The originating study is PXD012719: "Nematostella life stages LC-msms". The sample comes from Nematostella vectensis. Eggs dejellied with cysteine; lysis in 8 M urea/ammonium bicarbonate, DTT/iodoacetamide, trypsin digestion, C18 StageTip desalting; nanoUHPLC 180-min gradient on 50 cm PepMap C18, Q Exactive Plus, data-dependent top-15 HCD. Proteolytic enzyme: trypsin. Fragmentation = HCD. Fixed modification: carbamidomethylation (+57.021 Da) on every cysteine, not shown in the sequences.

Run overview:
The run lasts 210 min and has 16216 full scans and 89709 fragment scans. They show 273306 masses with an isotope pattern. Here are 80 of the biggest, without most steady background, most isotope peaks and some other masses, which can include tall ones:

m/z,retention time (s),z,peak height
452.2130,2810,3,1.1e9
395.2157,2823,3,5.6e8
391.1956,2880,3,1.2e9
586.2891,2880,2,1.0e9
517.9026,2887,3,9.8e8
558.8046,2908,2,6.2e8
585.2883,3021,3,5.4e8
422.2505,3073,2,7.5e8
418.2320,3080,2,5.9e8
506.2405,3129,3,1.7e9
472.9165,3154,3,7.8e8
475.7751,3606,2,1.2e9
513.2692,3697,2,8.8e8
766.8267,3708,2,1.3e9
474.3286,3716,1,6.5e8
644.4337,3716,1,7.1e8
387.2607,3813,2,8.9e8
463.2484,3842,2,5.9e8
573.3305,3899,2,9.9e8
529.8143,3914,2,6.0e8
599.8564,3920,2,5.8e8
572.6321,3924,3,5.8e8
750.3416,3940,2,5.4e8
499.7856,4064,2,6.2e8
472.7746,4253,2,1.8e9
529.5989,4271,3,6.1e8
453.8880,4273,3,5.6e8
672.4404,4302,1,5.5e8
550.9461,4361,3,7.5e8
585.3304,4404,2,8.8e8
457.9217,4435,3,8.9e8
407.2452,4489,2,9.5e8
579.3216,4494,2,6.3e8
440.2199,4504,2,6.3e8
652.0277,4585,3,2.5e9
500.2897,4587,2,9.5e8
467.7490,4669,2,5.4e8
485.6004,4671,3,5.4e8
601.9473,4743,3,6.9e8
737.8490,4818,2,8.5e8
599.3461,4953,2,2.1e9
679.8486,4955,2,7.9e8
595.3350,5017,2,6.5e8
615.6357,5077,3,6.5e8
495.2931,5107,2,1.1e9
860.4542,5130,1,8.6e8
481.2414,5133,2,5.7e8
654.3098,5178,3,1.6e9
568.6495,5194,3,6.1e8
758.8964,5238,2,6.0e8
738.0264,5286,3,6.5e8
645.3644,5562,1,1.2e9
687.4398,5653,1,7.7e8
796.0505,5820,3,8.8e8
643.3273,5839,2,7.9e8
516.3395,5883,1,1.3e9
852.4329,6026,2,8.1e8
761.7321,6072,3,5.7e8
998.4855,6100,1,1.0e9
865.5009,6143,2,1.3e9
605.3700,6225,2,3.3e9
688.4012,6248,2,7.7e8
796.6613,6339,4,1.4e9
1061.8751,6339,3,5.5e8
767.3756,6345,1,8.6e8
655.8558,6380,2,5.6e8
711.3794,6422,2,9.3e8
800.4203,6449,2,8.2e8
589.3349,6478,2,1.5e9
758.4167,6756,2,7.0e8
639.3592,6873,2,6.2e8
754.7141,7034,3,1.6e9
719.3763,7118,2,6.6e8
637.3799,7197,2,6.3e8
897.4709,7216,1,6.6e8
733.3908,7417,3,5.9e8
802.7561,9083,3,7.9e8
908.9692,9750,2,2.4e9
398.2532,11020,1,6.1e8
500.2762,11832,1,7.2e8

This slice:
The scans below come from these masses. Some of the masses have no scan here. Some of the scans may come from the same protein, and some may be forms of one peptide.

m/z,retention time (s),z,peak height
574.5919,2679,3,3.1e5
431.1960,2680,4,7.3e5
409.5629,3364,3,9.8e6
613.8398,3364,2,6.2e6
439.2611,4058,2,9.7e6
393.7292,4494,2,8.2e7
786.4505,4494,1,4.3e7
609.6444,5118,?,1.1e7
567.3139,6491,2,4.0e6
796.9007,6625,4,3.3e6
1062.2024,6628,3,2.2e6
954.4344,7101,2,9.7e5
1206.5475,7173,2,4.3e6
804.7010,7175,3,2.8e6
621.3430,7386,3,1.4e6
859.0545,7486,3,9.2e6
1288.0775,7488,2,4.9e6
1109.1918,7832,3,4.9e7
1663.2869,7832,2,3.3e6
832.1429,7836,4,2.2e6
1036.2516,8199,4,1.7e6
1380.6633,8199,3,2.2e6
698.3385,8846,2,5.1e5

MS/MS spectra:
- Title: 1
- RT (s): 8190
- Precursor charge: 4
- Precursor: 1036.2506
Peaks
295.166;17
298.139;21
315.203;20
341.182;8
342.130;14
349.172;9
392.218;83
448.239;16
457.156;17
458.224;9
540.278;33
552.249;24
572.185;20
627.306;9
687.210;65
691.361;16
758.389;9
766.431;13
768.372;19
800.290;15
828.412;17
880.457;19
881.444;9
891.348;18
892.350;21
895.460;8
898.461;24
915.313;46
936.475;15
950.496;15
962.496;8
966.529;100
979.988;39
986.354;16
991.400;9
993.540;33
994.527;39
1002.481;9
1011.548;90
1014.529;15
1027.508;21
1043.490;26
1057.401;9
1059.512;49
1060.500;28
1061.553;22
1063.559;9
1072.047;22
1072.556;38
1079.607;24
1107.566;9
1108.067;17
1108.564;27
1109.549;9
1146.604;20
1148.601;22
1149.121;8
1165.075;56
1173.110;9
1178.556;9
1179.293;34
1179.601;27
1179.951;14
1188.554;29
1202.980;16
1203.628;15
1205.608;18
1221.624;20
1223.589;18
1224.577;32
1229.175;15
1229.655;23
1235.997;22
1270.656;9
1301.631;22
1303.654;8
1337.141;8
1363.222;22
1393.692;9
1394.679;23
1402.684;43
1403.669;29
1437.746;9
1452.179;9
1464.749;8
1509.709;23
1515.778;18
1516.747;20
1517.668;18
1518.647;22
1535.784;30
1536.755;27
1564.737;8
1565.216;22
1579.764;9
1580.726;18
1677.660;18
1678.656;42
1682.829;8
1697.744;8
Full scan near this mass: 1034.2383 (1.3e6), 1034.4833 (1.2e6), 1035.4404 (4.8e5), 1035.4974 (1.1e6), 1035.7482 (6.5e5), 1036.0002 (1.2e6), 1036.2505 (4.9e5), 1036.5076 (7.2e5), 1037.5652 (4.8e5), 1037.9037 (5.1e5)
Fragment annotation:
ion	m/z
y3	315.203
y7	691.361
y8	828.412
y9²⁺	458.224
y10	1002.481
y11	1059.512
y12	1188.554
y13	1301.631
y14	1402.684
y15	1515.778
y15²⁺	758.389
y18²⁺	936.475
y19²⁺	979.988
y21²⁺	1072.047
y22²⁺	1107.566
y23²⁺	1165.075
y24²⁺	1221.624
y30²⁺	1564.737
y30³⁺	1043.490
b9	898.461
b10	1011.548
b16	1697.744
y20-H2O²⁺	1027.508
b9-H2O	880.457
b9-NH3	881.444
b10-H2O	993.540
b10-NH3	994.527
int PED	342.130
int PEDD	457.156
int PQSNI	540.278
int PEDDD	572.185
int PEDDDD	687.210
y21²⁺ isotope	1072.556
y22²⁺ isotope	1108.067
y22²⁺ 2nd isotope	1108.564
First choice: ILSASPQSNIPEDDDDIDAALSDLQLTLEGSSHSTTSPAK via the M+3 peak
Estimated probability: 90%
Lower-ranked matches: none found

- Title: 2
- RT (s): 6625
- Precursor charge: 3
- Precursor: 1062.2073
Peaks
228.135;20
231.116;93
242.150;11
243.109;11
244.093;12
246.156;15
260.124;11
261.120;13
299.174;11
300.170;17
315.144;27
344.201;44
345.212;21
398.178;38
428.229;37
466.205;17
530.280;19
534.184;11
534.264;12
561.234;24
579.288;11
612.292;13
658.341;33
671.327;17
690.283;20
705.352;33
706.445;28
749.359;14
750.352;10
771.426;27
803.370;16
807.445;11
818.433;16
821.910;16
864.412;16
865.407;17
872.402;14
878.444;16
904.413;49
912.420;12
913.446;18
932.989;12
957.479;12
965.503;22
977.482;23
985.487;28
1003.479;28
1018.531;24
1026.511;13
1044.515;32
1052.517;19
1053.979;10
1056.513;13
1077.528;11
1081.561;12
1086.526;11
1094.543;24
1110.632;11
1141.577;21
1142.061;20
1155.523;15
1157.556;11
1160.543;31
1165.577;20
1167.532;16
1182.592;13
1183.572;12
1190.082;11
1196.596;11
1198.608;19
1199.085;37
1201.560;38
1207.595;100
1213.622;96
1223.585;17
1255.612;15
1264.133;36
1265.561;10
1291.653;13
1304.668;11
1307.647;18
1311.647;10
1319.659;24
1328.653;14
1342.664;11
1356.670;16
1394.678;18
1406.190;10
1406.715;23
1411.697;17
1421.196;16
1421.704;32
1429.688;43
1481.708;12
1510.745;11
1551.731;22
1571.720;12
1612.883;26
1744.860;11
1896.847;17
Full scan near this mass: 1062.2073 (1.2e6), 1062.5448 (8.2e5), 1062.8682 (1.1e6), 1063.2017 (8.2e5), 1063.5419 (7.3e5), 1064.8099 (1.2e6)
Fragment annotation:
ion	m/z
y2	261.120
y3	398.178
y4	561.234
y5	690.283
y6	803.370
y7	904.413
y8	1003.479
y10	1213.622
y11	1342.664
y12	1429.688
y19²⁺	1094.543
y21²⁺	1207.595
y22²⁺	1264.133
y24²⁺	1421.196
b2	231.116
b3	344.201
b4	530.280
b5	658.341
b6	771.426
b11	1304.668
b14²⁺	821.910
b15²⁺	878.444
y2-H2O	243.109
y2-NH3	244.093
y8-H2O	985.487
y10-NH3	1196.596
y12-H2O	1411.697
y21-NH3²⁺	1199.085
y22-NH3²⁺	1255.612
y23-NH3²⁺	1319.659
b13-H2O	1510.745
b16-NH3²⁺	913.446
b17-H2O²⁺	977.482
b18-NH3²⁺	1026.511
parent-NH3³⁺	1056.513
int NI	228.135
int QI	242.150
int IW	300.170
int WQ	315.144
int IWQ	428.229
int PEHGL	534.264
int PEHGLH	671.327
y24²⁺ isotope	1421.704
First choice: VMIWQIPEHGLHSNISEPLVTLEYHQN
Estimated probability: 99%
Lower-ranked matches: none found

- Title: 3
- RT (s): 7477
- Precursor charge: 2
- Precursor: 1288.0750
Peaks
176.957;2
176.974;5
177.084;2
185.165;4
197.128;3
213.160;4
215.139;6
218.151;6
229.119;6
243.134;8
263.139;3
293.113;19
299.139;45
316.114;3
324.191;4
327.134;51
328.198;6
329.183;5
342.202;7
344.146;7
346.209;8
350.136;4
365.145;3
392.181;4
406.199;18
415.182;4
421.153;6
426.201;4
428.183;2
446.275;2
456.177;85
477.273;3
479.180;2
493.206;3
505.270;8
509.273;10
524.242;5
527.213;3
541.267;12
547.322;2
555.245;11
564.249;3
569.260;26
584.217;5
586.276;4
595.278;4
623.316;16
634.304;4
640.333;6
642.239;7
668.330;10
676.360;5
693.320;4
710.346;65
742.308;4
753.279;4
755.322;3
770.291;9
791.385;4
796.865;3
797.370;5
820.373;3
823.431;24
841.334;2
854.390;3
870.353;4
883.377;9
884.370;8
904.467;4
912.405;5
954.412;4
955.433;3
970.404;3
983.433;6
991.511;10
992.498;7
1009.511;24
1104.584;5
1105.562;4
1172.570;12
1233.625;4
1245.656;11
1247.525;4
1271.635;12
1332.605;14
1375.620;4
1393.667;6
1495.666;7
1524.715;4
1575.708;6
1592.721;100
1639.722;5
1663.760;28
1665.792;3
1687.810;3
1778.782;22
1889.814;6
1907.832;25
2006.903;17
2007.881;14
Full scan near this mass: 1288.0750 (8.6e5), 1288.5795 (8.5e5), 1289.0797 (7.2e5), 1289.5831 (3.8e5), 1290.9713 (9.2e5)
Fragment annotation:
ion	m/z
y2	218.151
y3	346.209
y4	509.273
y5	623.316
y6	710.346
y7	823.431
y8	1009.511
y9	1172.570
y10	1332.605
y11	1495.666
y12	1592.721
y12²⁺	796.865
y13	1663.760
y14	1778.782
y15	1907.832
y15²⁺	954.412
y16	2006.903
b2	327.134
b3	456.177
b4	569.260
b5	668.330
b6	797.370
b7	912.405
b8	983.433
y3-H2O	328.198
y3-NH3	329.183
y6-NH3	693.320
y12-NH3	1575.708
y15-H2O	1889.814
a2	299.139
a3	428.183
a4	541.267
a5	640.333
int IV-CO	185.165
int IV	213.160
int EI-CO	215.139
int VE	229.119
int EI	243.134
int YE	293.113
int EDA	316.114
int EIV-H2O	324.191
int EIV	342.202
int VED	344.146
int SNY	365.145
int YEI	406.199
int VEDA	415.182
int PYC	421.153
int SNYQ	493.206
int YEIV	505.270
int PYCY	584.217
int PYCYWI	883.377
First choice: YYEIVEDAPYCYWISNYQAK
Estimated probability: 99%
Lower-ranked matches: none found

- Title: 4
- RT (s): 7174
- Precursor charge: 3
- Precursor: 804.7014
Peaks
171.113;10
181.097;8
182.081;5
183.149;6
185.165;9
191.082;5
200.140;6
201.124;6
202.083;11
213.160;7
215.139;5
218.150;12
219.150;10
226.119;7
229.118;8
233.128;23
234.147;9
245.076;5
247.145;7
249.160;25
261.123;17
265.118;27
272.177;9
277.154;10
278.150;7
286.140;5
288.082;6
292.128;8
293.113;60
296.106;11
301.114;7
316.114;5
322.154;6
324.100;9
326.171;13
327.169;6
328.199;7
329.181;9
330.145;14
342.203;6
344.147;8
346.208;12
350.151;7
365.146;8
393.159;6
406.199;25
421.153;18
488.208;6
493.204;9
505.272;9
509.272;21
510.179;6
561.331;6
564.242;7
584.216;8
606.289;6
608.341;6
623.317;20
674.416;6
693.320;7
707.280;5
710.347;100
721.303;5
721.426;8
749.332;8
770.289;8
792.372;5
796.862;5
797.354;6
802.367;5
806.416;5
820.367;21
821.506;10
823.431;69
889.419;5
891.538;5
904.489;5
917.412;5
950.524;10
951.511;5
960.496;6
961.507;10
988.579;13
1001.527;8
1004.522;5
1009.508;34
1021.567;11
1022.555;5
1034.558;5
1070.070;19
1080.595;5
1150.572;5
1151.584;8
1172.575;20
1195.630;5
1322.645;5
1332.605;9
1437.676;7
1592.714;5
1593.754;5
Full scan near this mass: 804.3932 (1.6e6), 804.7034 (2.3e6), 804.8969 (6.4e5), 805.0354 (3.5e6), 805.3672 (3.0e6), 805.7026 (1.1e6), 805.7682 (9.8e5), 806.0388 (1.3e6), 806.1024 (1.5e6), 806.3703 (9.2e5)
Relative to scan 3, this peptide measures about 163.05 Da lighter. The peaks in common include that scan's y5, y6, y7, y8, y9, y10, y12 and y12²⁺. Moved by the same mass: scan 3's b4 to 406.199 (b3 here), b5 to 505.272 (b4 here), b8 to 820.367 (b7 here).
Fragment annotation:
ion	m/z
y2	218.150
y3	346.208
y4	509.272
y5	623.317
y6	710.347
y7	823.431
y8	1009.508
y9	1172.575
y10	1332.605
y12	1592.714
y12²⁺	796.862
b2	293.113
b3	406.199
b4	505.272
b6	749.332
b7	820.367
y2-H2O	200.140
y2-NH3	201.124
y3-H2O	328.199
y3-NH3	329.181
y5-NH3	606.289
y6-NH3	693.320
b7-H2O	802.367
a2	265.118
a7	792.372
int IV-CO	185.165
int SN	202.083
int IV	213.160
int VE	229.118
int PY-CO	233.128
int ED	245.076
int PY	261.123
int YQ	292.128
int YC-CO	296.106
int EDA	316.114
int YW-CO	322.154
int YC	324.100
int EIV	342.203
int VED	344.147
int YW	350.151
int SNY	365.146
int PYC	421.153
int SNYQ	493.204
int CYW	510.179
int PYCY	584.216
First choice: YEIVEDAPYCYWISNYQAK
Estimated probability: 99%
Lower-ranked matches: none found

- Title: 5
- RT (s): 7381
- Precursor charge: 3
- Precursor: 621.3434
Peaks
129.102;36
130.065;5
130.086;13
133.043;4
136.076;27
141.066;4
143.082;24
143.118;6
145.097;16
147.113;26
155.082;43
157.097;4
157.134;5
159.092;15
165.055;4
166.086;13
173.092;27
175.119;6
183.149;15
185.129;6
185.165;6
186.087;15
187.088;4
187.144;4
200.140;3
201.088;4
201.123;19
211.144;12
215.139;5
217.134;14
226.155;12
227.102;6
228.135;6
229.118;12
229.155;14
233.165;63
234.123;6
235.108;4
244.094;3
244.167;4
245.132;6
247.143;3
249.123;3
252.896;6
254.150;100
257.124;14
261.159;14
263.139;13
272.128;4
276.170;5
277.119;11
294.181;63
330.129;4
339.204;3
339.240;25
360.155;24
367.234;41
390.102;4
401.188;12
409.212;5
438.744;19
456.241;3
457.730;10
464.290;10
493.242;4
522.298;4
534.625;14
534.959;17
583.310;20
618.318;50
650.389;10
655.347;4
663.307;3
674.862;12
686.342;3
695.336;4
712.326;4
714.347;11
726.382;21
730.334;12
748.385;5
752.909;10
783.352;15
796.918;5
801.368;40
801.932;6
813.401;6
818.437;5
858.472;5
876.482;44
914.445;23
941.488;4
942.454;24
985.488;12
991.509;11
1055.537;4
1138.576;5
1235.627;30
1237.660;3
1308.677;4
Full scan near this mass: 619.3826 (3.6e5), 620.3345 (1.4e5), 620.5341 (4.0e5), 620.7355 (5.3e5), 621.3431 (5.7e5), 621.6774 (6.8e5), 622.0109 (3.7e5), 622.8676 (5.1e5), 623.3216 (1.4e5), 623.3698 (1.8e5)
Fragment annotation:
ion	m/z
y1	147.113
y2	294.181
y3	409.212
y4	522.298
y5	650.389
y7	876.482
y7²⁺	438.744
y8	991.509
y9	1138.576
y10	1235.627
y10²⁺	618.318
y11²⁺	674.862
y13²⁺	752.909
y14³⁺	534.625
b2	261.159
y1-H2O	129.102
y1-NH3	130.086
y2-H2O	276.170
a2	233.165
int PGV	254.150
int PFD	360.155
int PGVL	367.234
int PGVLP	464.290
int PEKID	583.310
int PFDPEK	714.347
y14³⁺ isotope	534.959
First choice: LFPGVLPFDPEKIDFK
Estimated probability: 99%
Lower-ranked matches: none found

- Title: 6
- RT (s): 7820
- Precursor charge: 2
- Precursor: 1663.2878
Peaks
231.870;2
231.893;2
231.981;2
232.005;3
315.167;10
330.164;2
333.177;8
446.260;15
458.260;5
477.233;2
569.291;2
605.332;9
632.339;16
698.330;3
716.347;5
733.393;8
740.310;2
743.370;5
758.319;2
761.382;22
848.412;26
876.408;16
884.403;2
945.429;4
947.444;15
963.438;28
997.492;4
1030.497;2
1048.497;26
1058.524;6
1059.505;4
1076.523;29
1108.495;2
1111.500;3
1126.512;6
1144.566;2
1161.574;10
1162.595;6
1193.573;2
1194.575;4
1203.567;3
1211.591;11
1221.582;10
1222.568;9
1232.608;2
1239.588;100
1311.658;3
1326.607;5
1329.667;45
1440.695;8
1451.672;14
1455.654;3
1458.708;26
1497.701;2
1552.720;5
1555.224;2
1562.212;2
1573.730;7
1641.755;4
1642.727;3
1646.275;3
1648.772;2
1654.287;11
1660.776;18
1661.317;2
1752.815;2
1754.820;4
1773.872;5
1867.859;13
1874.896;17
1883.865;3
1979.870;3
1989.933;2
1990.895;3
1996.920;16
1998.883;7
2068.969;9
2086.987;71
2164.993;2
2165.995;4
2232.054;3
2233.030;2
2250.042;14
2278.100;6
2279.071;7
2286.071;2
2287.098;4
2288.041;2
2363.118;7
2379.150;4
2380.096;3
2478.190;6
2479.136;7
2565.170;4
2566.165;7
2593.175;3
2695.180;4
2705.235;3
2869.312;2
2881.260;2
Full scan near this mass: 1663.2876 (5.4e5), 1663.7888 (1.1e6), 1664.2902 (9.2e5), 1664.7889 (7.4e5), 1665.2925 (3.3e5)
Fragment annotation:
ion	m/z
y3	333.177
y4	446.260
y5	632.339
y6	761.382
y7	876.408
y8	947.444
y9	1048.497
y10	1161.574
y11	1232.608
y12	1329.667
y13	1458.708
y14	1573.730
y15	1660.776
y16	1773.872
y17	1874.896
y18	1989.933
y19	2086.987
y20	2250.042
y21	2363.118
y22	2478.190
y23	2593.175
b4	458.260
b5	605.332
b6	733.393
b7	848.412
b8	963.438
b9	1076.523
b10	1239.588
b12	1451.672
b13	1552.720
b15	1752.815
b16	1867.859
b17	1996.920
b19	2164.993
b20	2278.100
b21	2379.150
b23	2565.170
y3-H2O	315.167
y6-H2O	743.370
y9-H2O	1030.497
y10-NH3	1144.566
y12-H2O	1311.658
y13-H2O	1440.695
y19-H2O	2068.969
y20-H2O	2232.054
y20-NH3	2233.030
b8-H2O	945.429
b9-H2O	1058.524
b9-NH3	1059.505
b10-H2O	1221.582
b10-NH3	1222.568
b14-NH3	1648.772
b17-NH3	1979.870
a10	1211.591
parent-H2O²⁺	1654.287
int SEL	330.164
int SELF	477.233
int PALTAD	569.291
b19 isotope	2165.995
b23 isotope	2566.165
First choice: KSELFQDDLYPDTLSDEPALTADEWLEGK
Estimated probability: 99%
Lower-ranked matches: none found

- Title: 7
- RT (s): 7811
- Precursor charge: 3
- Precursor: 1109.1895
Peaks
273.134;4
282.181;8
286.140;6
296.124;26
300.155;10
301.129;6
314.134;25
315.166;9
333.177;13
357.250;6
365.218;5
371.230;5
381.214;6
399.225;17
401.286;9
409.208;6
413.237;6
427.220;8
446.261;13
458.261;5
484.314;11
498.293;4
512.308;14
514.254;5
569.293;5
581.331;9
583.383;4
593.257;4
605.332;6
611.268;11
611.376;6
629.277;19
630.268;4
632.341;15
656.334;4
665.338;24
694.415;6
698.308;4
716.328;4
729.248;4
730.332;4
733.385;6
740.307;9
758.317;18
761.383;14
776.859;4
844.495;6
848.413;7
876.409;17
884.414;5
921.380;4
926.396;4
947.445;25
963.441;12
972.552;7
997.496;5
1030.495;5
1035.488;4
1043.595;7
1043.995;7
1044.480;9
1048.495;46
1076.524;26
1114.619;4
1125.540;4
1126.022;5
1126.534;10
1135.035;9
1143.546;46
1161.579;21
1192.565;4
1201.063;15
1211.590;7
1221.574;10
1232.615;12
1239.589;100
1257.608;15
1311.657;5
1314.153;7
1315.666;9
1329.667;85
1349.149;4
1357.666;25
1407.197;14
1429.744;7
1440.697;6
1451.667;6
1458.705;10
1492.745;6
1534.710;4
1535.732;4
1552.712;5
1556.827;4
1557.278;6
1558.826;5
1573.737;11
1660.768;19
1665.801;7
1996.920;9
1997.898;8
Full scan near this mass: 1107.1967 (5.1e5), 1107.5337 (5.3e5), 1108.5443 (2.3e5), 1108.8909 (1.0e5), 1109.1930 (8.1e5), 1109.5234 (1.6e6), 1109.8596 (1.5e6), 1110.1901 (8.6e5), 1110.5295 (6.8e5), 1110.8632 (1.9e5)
Same neutral mass as scan 6, in a different charge state and at about the same time. Shared peaks include that scan's y8, y9, y10, y11, y12, y13, y14 and y15.
Fragment annotation:
ion	m/z
y3	333.177
y4	446.261
y5	632.341
y6	761.383
y7	876.409
y8	947.445
y9	1048.495
y10	1161.579
y11	1232.615
y12	1329.667
y12²⁺	665.338
y13	1458.705
y14	1573.737
y15	1660.768
y19²⁺	1043.995
b4	458.261
b5	605.332
b6	733.385
b7	848.413
b8	963.441
b9	1076.524
b10	1239.589
b12	1451.667
b13	1552.712
b13²⁺	776.859
b14	1665.801
y3-H2O	315.166
y12-H2O	1311.657
y12-H2O²⁺	656.334
y13-H2O	1440.697
y19-NH3²⁺	1035.488
b10-H2O	1221.574
b13-H2O	1534.710
a10	1211.590
int PAL	282.181
int PDT-H2O	296.124
int LEG	300.155
int PDT	314.134
int PDTL	427.220
int PDTLS	514.254
int PALTAD	569.293
int PDTLSD	629.277
First choice: KSELFQDDLYPDTLSDEPALTADEWLEGK
Estimated probability: 99%
Lower-ranked matches: none found

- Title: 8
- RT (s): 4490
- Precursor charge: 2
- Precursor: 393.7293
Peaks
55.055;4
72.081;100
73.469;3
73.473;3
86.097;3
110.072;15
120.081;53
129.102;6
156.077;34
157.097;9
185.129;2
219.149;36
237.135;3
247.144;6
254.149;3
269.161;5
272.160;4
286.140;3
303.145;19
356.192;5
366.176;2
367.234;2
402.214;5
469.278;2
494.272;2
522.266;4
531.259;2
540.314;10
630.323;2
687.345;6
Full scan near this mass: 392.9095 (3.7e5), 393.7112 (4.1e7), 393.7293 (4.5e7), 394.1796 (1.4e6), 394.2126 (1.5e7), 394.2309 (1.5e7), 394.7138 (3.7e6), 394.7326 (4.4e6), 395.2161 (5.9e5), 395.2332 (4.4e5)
Fragment annotation:
ion	m/z
y1	156.077
y2	269.161
y3	356.192
y4	469.278
y5	540.314
b2	247.144
a2	219.149
int AI	185.129
int AIS-H2O	254.149
int AIS	272.160
V immonium	72.081
L/I immonium	86.097
H immonium	110.072
F immonium	120.081
First choice: FVAISLH
Estimated probability: 98%
Lower-ranked matches: none found

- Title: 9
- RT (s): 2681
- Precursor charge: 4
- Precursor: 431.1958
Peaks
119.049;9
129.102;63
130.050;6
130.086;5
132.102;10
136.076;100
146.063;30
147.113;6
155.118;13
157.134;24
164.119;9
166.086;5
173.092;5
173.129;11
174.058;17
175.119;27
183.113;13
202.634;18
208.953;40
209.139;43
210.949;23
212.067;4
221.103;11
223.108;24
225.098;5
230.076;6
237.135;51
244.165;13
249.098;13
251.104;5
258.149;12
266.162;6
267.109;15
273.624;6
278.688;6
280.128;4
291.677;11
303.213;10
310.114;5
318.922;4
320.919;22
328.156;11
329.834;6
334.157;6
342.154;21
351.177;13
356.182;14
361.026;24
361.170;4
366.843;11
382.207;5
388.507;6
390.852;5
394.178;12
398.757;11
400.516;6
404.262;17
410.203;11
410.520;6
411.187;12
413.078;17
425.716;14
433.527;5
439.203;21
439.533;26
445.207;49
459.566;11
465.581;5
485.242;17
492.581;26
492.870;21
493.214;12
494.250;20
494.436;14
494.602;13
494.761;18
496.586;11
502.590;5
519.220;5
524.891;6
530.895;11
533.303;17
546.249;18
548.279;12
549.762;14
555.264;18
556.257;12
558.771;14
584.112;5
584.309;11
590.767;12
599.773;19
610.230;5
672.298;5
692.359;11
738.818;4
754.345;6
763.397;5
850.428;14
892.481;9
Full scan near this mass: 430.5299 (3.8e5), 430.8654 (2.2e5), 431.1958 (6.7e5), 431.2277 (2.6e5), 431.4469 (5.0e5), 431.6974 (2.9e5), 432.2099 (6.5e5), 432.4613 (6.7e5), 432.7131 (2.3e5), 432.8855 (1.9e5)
Fragment annotation:
ion	m/z
y1	132.102
y3	361.170
b2	237.135
b5	546.249
b5²⁺	273.624
b6²⁺	342.154
b7	754.345
b10²⁺	556.257
b11²⁺	599.773
b13²⁺	738.818
b14³⁺	530.895
b3-H2O	356.182
b11-H2O²⁺	590.767
b12-H2O²⁺	672.298
a2	209.139
int HGD	310.114
int KNDS	445.207
Y immonium	136.076
First choice: HVHGDHAKNDSYDNI
Estimated probability: 99%
Lower-ranked matches: none found

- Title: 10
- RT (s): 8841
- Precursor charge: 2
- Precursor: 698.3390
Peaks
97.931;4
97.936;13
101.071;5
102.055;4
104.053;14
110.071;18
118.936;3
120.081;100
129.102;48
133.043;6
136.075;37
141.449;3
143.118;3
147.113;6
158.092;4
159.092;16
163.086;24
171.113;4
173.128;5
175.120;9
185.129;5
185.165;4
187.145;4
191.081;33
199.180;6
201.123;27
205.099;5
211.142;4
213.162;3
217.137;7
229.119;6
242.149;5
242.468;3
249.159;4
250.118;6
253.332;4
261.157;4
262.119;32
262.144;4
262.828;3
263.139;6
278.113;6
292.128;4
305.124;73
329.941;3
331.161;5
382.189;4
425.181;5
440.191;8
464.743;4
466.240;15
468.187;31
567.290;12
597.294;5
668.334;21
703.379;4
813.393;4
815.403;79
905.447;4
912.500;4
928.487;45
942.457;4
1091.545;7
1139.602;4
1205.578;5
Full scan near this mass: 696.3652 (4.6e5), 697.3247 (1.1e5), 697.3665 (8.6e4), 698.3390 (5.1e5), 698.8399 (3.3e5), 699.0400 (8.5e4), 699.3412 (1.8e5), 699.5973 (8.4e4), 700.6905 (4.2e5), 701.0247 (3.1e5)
Fragment annotation:
ion	m/z
y1	175.120
y4	466.240
y5	567.290
y6	668.334
y7	815.403
y8	928.487
y8²⁺	464.743
y9	1091.545
b1	191.081
b2	305.124
b3	468.187
y1-NH3	158.092
a1	163.086
a3	440.191
int NY-CO	250.118
int IF	261.157
int NY	278.113
int GFS	292.128
F immonium	120.081
Y immonium	136.075
First choice: (carb)-FNYIFTTGFSR
Estimated probability: 90%
Lower-ranked matches: none found

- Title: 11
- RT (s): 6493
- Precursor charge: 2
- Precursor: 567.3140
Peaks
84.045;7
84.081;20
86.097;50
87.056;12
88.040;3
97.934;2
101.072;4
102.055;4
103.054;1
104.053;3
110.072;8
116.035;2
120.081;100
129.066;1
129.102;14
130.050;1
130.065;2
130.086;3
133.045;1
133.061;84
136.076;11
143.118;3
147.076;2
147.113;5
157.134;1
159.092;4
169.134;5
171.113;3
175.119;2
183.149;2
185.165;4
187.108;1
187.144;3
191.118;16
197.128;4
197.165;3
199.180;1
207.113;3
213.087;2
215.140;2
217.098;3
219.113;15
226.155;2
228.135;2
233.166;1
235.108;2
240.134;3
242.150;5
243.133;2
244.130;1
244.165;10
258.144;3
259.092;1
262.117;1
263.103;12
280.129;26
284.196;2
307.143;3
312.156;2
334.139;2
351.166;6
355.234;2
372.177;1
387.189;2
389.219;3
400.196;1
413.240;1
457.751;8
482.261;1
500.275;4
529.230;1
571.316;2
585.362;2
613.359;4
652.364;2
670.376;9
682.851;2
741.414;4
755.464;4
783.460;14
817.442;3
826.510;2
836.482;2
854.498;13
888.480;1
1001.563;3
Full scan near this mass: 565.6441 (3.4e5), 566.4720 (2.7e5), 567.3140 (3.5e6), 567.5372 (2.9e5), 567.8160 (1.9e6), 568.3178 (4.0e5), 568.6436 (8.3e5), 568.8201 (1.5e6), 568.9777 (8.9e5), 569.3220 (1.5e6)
Fragment annotation:
ion	m/z
y1	133.061
y2	280.129
y3	351.166
b2	258.144
b3	387.189
b4	500.275
b5	613.359
b6	670.376
b7	783.460
b8	854.498
b9	1001.563
y1-NH3	116.035
y2-H2O	262.117
y2-NH3	263.103
y3-NH3	334.139
b2-H2O	240.134
b4-H2O	482.261
b6-H2O	652.364
b8-H2O	836.482
a5	585.362
a7	755.464
int LG-CO	143.118
int LG	171.113
int AF-CO	191.118
int EI-CO	215.140
int AF	219.113
int GIA	242.150
int EI	243.133
int EE	259.092
int ILG	284.196
int LGIA	355.234
int EEI	372.177
int GIAF	389.219
int EILG	413.240
E-H2O immonium	84.045
K-NH3 immonium	84.081
L/I immonium	86.097
N immonium	87.056
E immonium	102.055
F immonium	120.081
First choice: KEEILGIAFN
Estimated probability: 99%
Lower-ranked matches: none found

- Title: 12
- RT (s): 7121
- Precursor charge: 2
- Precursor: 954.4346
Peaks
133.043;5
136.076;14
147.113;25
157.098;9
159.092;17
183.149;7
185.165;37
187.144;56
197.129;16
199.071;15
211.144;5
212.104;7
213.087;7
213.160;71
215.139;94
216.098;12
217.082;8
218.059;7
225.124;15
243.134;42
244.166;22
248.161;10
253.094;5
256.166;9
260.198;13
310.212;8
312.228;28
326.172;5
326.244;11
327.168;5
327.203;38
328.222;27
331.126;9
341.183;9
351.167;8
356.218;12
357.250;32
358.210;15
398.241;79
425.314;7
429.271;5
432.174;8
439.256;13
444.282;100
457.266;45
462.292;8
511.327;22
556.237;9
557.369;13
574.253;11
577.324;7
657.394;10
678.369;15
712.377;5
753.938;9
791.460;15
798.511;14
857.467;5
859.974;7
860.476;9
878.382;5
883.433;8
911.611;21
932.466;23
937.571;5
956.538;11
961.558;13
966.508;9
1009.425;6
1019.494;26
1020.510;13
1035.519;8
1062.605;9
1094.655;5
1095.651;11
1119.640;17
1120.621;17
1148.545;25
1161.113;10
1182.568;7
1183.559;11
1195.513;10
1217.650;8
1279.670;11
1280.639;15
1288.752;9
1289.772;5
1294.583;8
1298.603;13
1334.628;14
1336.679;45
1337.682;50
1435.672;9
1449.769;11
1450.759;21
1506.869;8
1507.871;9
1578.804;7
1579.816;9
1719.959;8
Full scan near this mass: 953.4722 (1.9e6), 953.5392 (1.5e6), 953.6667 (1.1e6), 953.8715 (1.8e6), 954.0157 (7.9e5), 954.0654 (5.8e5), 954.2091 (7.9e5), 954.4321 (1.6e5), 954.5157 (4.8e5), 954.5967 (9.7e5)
Fragment annotation:
ion	m/z
y1	147.113
y2	244.166
y3	358.210
y8	932.466
y9	1019.494
y10	1148.545
y11	1334.628
y12	1435.672
b5	574.253
y3-NH3	341.183
b2-H2O	212.104
b5-H2O	556.237
C(cam) immonium	133.043
W immonium	159.092
First choice: (carb)-VSENTWESPFCAVNPK
Estimated probability: 40%
Lower-ranked matches: none found

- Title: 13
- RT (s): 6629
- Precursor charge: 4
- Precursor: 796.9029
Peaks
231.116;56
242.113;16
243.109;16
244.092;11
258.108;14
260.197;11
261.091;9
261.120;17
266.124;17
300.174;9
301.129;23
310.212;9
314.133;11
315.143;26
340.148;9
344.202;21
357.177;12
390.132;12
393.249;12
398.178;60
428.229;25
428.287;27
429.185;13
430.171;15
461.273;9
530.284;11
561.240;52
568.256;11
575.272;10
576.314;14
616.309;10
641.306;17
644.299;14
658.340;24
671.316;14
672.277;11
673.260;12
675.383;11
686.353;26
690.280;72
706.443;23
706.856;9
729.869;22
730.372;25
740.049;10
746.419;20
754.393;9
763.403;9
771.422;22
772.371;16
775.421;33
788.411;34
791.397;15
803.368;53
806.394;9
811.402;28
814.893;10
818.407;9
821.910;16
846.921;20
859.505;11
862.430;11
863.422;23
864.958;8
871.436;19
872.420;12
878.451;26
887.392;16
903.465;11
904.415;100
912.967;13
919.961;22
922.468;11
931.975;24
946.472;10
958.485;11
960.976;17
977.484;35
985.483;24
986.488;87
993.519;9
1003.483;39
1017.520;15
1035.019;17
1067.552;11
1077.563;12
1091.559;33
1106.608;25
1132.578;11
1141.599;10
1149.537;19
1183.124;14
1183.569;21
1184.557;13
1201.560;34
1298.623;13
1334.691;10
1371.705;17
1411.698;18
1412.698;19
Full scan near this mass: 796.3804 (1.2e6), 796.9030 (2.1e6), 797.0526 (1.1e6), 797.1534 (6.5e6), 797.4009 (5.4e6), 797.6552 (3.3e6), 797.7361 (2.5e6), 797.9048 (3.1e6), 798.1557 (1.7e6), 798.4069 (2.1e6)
Same neutral mass as scan 2, at another charge and at about the same time. The peaks in common include that scan's b15²⁺, y2, y3, y4, y5, y6, y7 and y8.
Fragment annotation:
ion	m/z
y2	261.120
y3	398.178
y4	561.240
y5	690.280
y6	803.368
y7	904.415
y8	1003.483
b2	231.116
b3	344.202
b4	530.284
b5	658.340
b6	771.422
b14²⁺	821.910
b15²⁺	878.451
b17²⁺	986.488
b18²⁺	1035.019
b19²⁺	1091.559
y2-H2O	243.109
y2-NH3	244.092
y5-H2O	672.277
y5-NH3	673.260
y7-NH3	887.392
y12-H2O	1411.698
y15-H2O²⁺	863.422
y24-NH3²⁺	1412.698
b5-NH3	641.306
b6-NH3	754.393
b16-H2O²⁺	912.967
b17-H2O²⁺	977.484
b20-NH3²⁺	1132.578
int HQ	266.124
int YH	301.129
int PLV	310.212
int SEP	314.133
int WQ	315.143
int IWQ	428.229
int YHQ	429.185
int EYH	430.171
First choice: VMIWQIPEHGLHSNISEPLVTLEYHQN
Estimated probability: 99%
Lower-ranked matches: none found

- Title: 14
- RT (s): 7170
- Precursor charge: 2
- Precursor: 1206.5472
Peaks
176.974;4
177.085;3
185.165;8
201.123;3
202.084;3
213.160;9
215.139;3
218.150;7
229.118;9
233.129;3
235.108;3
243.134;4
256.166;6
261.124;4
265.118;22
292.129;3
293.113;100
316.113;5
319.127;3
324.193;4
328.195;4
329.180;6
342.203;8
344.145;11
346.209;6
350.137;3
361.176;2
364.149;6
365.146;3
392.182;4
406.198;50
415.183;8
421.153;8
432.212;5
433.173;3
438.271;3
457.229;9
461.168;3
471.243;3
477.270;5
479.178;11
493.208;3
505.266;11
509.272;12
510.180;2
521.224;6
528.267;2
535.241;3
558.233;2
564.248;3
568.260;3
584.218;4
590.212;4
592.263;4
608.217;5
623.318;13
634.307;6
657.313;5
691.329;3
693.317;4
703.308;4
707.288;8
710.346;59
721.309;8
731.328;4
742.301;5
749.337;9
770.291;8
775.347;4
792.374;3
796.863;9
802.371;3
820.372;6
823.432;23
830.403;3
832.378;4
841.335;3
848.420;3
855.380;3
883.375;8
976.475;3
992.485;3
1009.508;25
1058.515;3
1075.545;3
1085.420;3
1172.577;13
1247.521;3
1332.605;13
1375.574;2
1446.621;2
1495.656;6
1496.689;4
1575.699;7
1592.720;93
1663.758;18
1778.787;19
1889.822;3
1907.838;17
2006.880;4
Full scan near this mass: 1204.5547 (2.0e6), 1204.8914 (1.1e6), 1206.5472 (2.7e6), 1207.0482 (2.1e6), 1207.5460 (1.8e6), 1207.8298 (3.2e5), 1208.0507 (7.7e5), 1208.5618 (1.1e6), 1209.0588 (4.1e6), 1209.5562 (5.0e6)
The same neutral mass as scan 4, in a different charge state and at about the same time. The peaks in common include scan 4's y5, y6, y7, y8, y9, y10, y12 and y12²⁺.
Fragment annotation:
ion	m/z
y2	218.150
y3	346.209
y4	509.272
y5	623.318
y6	710.346
y7	823.432
y8	1009.508
y9	1172.577
y10	1332.605
y11	1495.656
y12	1592.720
y12²⁺	796.863
y13	1663.758
y13²⁺	832.378
y14	1778.787
y15	1907.838
y16	2006.880
b2	293.113
b3	406.198
b4	505.266
b5	634.307
b6	749.337
b7	820.372
y2-NH3	201.123
y3-H2O	328.195
y3-NH3	329.180
y6-NH3	693.317
y8-NH3	992.485
y12-NH3	1575.699
y15-H2O	1889.822
b6-H2O	731.328
a2	265.118
a4	477.270
a7	792.374
int IV-CO	185.165
int SN	202.084
int IV	213.160
int EI-CO	215.139
int VE	229.118
int PY-CO	233.129
int EI	243.134
int PY	261.124
int YQ	292.129
int EDA	316.113
int EIV-H2O	324.193
int EIV	342.203
int VED	344.145
int SNY	365.146
int VEDA	415.183
int PYC	421.153
int IVED	457.229
int EIVE	471.243
int SNYQ	493.208
int CYW	510.180
int PYCY	584.218
int PYCYW	770.291
int PYCYWI	883.375
First choice: YEIVEDAPYCYWISNYQAK
Estimated probability: 99%
Lower-ranked matches: none found

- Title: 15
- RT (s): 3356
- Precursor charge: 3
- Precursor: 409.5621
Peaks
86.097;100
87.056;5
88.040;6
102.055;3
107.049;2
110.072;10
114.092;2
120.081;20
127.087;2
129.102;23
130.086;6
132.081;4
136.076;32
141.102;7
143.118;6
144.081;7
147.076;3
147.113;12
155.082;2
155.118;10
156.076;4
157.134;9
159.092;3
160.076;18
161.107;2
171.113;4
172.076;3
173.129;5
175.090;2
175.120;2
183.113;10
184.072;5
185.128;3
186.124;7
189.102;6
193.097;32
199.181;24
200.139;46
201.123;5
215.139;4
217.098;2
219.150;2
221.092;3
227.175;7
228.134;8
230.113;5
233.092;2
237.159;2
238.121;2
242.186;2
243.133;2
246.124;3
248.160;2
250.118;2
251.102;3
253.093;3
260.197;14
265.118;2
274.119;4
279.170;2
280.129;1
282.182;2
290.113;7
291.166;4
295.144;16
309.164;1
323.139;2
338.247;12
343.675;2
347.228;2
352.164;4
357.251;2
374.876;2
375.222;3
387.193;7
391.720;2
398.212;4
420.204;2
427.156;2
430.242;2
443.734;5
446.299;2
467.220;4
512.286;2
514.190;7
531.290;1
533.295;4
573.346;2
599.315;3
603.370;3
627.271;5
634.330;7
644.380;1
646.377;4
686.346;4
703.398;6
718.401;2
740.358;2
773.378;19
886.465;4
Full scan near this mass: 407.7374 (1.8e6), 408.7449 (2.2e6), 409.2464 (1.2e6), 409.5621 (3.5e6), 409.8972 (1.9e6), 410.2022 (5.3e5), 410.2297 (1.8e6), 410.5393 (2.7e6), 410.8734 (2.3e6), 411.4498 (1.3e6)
Fragment annotation:
ion	m/z
y1	147.113
y2	260.197
y3	375.222
y4	512.286
y5	599.315
y6	686.346
y6²⁺	343.675
y7	773.378
y7²⁺	387.193
y8	886.465
y8²⁺	443.734
b2	228.134
y1-H2O	129.102
y1-NH3	130.086
y2-H2O	242.186
a1	87.056
a2	200.139
int SSHD	427.156
L/I immonium	86.097
D immonium	88.040
H immonium	110.072
First choice: NILLSSSHDLK
Estimated probability: 99%
Lower-ranked matches: none found

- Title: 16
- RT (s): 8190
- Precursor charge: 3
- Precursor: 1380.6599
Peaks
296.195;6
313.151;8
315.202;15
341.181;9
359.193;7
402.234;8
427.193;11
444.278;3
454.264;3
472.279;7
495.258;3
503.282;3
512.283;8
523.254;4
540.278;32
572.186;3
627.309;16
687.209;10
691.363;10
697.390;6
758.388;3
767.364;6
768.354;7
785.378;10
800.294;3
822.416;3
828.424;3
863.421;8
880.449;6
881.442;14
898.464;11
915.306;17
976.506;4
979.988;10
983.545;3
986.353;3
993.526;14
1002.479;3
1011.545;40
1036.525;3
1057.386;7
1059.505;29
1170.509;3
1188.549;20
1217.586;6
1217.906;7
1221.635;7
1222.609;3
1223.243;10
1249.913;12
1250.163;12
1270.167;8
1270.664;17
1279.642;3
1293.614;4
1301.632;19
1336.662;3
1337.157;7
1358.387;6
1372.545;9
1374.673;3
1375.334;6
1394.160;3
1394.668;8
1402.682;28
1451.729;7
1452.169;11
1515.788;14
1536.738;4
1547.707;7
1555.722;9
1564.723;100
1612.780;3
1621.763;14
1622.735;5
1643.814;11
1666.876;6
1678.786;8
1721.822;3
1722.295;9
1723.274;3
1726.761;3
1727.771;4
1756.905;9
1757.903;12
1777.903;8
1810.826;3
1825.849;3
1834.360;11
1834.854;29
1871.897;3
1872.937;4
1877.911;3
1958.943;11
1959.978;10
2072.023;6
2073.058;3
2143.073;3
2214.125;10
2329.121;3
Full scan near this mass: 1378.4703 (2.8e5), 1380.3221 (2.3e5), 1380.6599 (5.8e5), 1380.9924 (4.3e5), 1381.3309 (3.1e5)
Fragment annotation:
ion	m/z
y3	315.202
y4	402.234
y5	503.282
y7	691.363
y8	828.424
y10	1002.479
y11	1059.505
y12	1188.549
y13	1301.632
y14	1402.682
y15	1515.788
y15²⁺	758.388
y16	1643.814
y16²⁺	822.416
y17	1756.905
y19	1958.943
y19²⁺	979.988
y20	2072.023
y20²⁺	1036.525
y21	2143.073
y22	2214.125
y23	2329.121
y24²⁺	1221.635
y26²⁺	1336.662
y27²⁺	1394.160
y30²⁺	1564.723
y33²⁺	1721.822
y35²⁺	1834.360
b5	472.279
b7	697.390
b9	898.464
b10	1011.545
b17	1810.826
y30-H2O²⁺	1555.722
y35-NH3²⁺	1825.849
b3-H2O	296.195
b5-H2O	454.264
b9-H2O	880.449
b9-NH3	881.442
b10-H2O	993.526
a5	444.278
parent-NH3³⁺	1374.673
int SPQ	313.151
int LSAS	359.193
int PQSN	427.193
int PQSNI	540.278
int PEDDD	572.186
int PEDDDD	687.209
y26²⁺ isotope	1337.157
y27²⁺ isotope	1394.668
y17 isotope	1757.903
y35²⁺ isotope	1834.854
First choice: ILSASPQSNIPEDDDDIDAALSDLQLTLEGSSHSTTSPAK via the M+1 peak
Estimated probability: 99%
Lower-ranked matches: none found

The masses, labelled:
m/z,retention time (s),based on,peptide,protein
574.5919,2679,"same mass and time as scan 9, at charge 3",HVHGDHAKNDSYDNI,Coronin (A7SAI2)
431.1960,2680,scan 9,HVHGDHAKNDSYDNI,Coronin (A7SAI2)
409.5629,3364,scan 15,NILLSSSHDLK,Coronin (A7SAI2)
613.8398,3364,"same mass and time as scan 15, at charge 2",NILLSSSHDLK,Coronin (A7SAI2)
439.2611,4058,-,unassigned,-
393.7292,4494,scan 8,FVAISLH,Coronin (A7SAI2)
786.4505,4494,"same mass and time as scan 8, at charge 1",FVAISLH,Coronin (A7SAI2)
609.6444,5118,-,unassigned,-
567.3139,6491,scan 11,KEEILGIAFN,FERM domain-containing protein (A7SIB3)
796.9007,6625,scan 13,VMIWQIPEHGLHSNISEPLVTLEYHQN,Coronin (A7SAI2)
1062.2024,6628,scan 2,VMIWQIPEHGLHSNISEPLVTLEYHQN,Coronin (A7SAI2)
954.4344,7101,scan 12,(carb)-VSENTWESPFCAVNPK (only a guess),"Coronin (A7SAI2), if the peptide is right"
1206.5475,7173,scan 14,YEIVEDAPYCYWISNYQAK,Coronin (A7SAI2)
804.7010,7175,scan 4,YEIVEDAPYCYWISNYQAK,Coronin (A7SAI2)
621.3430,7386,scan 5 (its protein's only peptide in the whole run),LFPGVLPFDPEKIDFK,JmjC domain-containing protein (A7RUA1) (rests on one peptide)
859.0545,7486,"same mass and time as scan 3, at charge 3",YYEIVEDAPYCYWISNYQAK,Coronin (A7SAI2)
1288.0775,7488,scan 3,YYEIVEDAPYCYWISNYQAK,Coronin (A7SAI2)
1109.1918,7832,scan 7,KSELFQDDLYPDTLSDEPALTADEWLEGK,Coronin (A7SAI2)
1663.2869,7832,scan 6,KSELFQDDLYPDTLSDEPALTADEWLEGK,Coronin (A7SAI2)
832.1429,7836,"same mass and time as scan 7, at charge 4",KSELFQDDLYPDTLSDEPALTADEWLEGK,Coronin (A7SAI2)
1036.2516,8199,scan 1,ILSASPQSNIPEDDDDIDAALSDLQLTLEGSSHSTTSPAK via the M+3 peak,FERM domain-containing protein (A7SIB3)
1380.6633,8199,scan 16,ILSASPQSNIPEDDDDIDAALSDLQLTLEGSSHSTTSPAK via the M+1 peak,FERM domain-containing protein (A7SIB3)
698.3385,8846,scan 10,(carb)-FNYIFTTGFSR,Coronin (A7SAI2)

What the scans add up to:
- Scans 1, 11 and 16: 2 peptides of FERM domain-containing protein (NEMVEDRAFT_v1g212713, A7SIB3). These scans cover residues 293-332 and 542-551 of its 638 residues.
- Scans 2, 3, 4, 6, 7, 8, 9, 10, 13, 14 and 15: 8 peptides of Coronin (NEMVEDRAFT_v1g12130, A7SAI2). These scans cover residues 12-26, 44-50, 104-130, 143-153, 227-237, 289-308 and 350-378 of its 394 residues. Scan 12 may belong here too.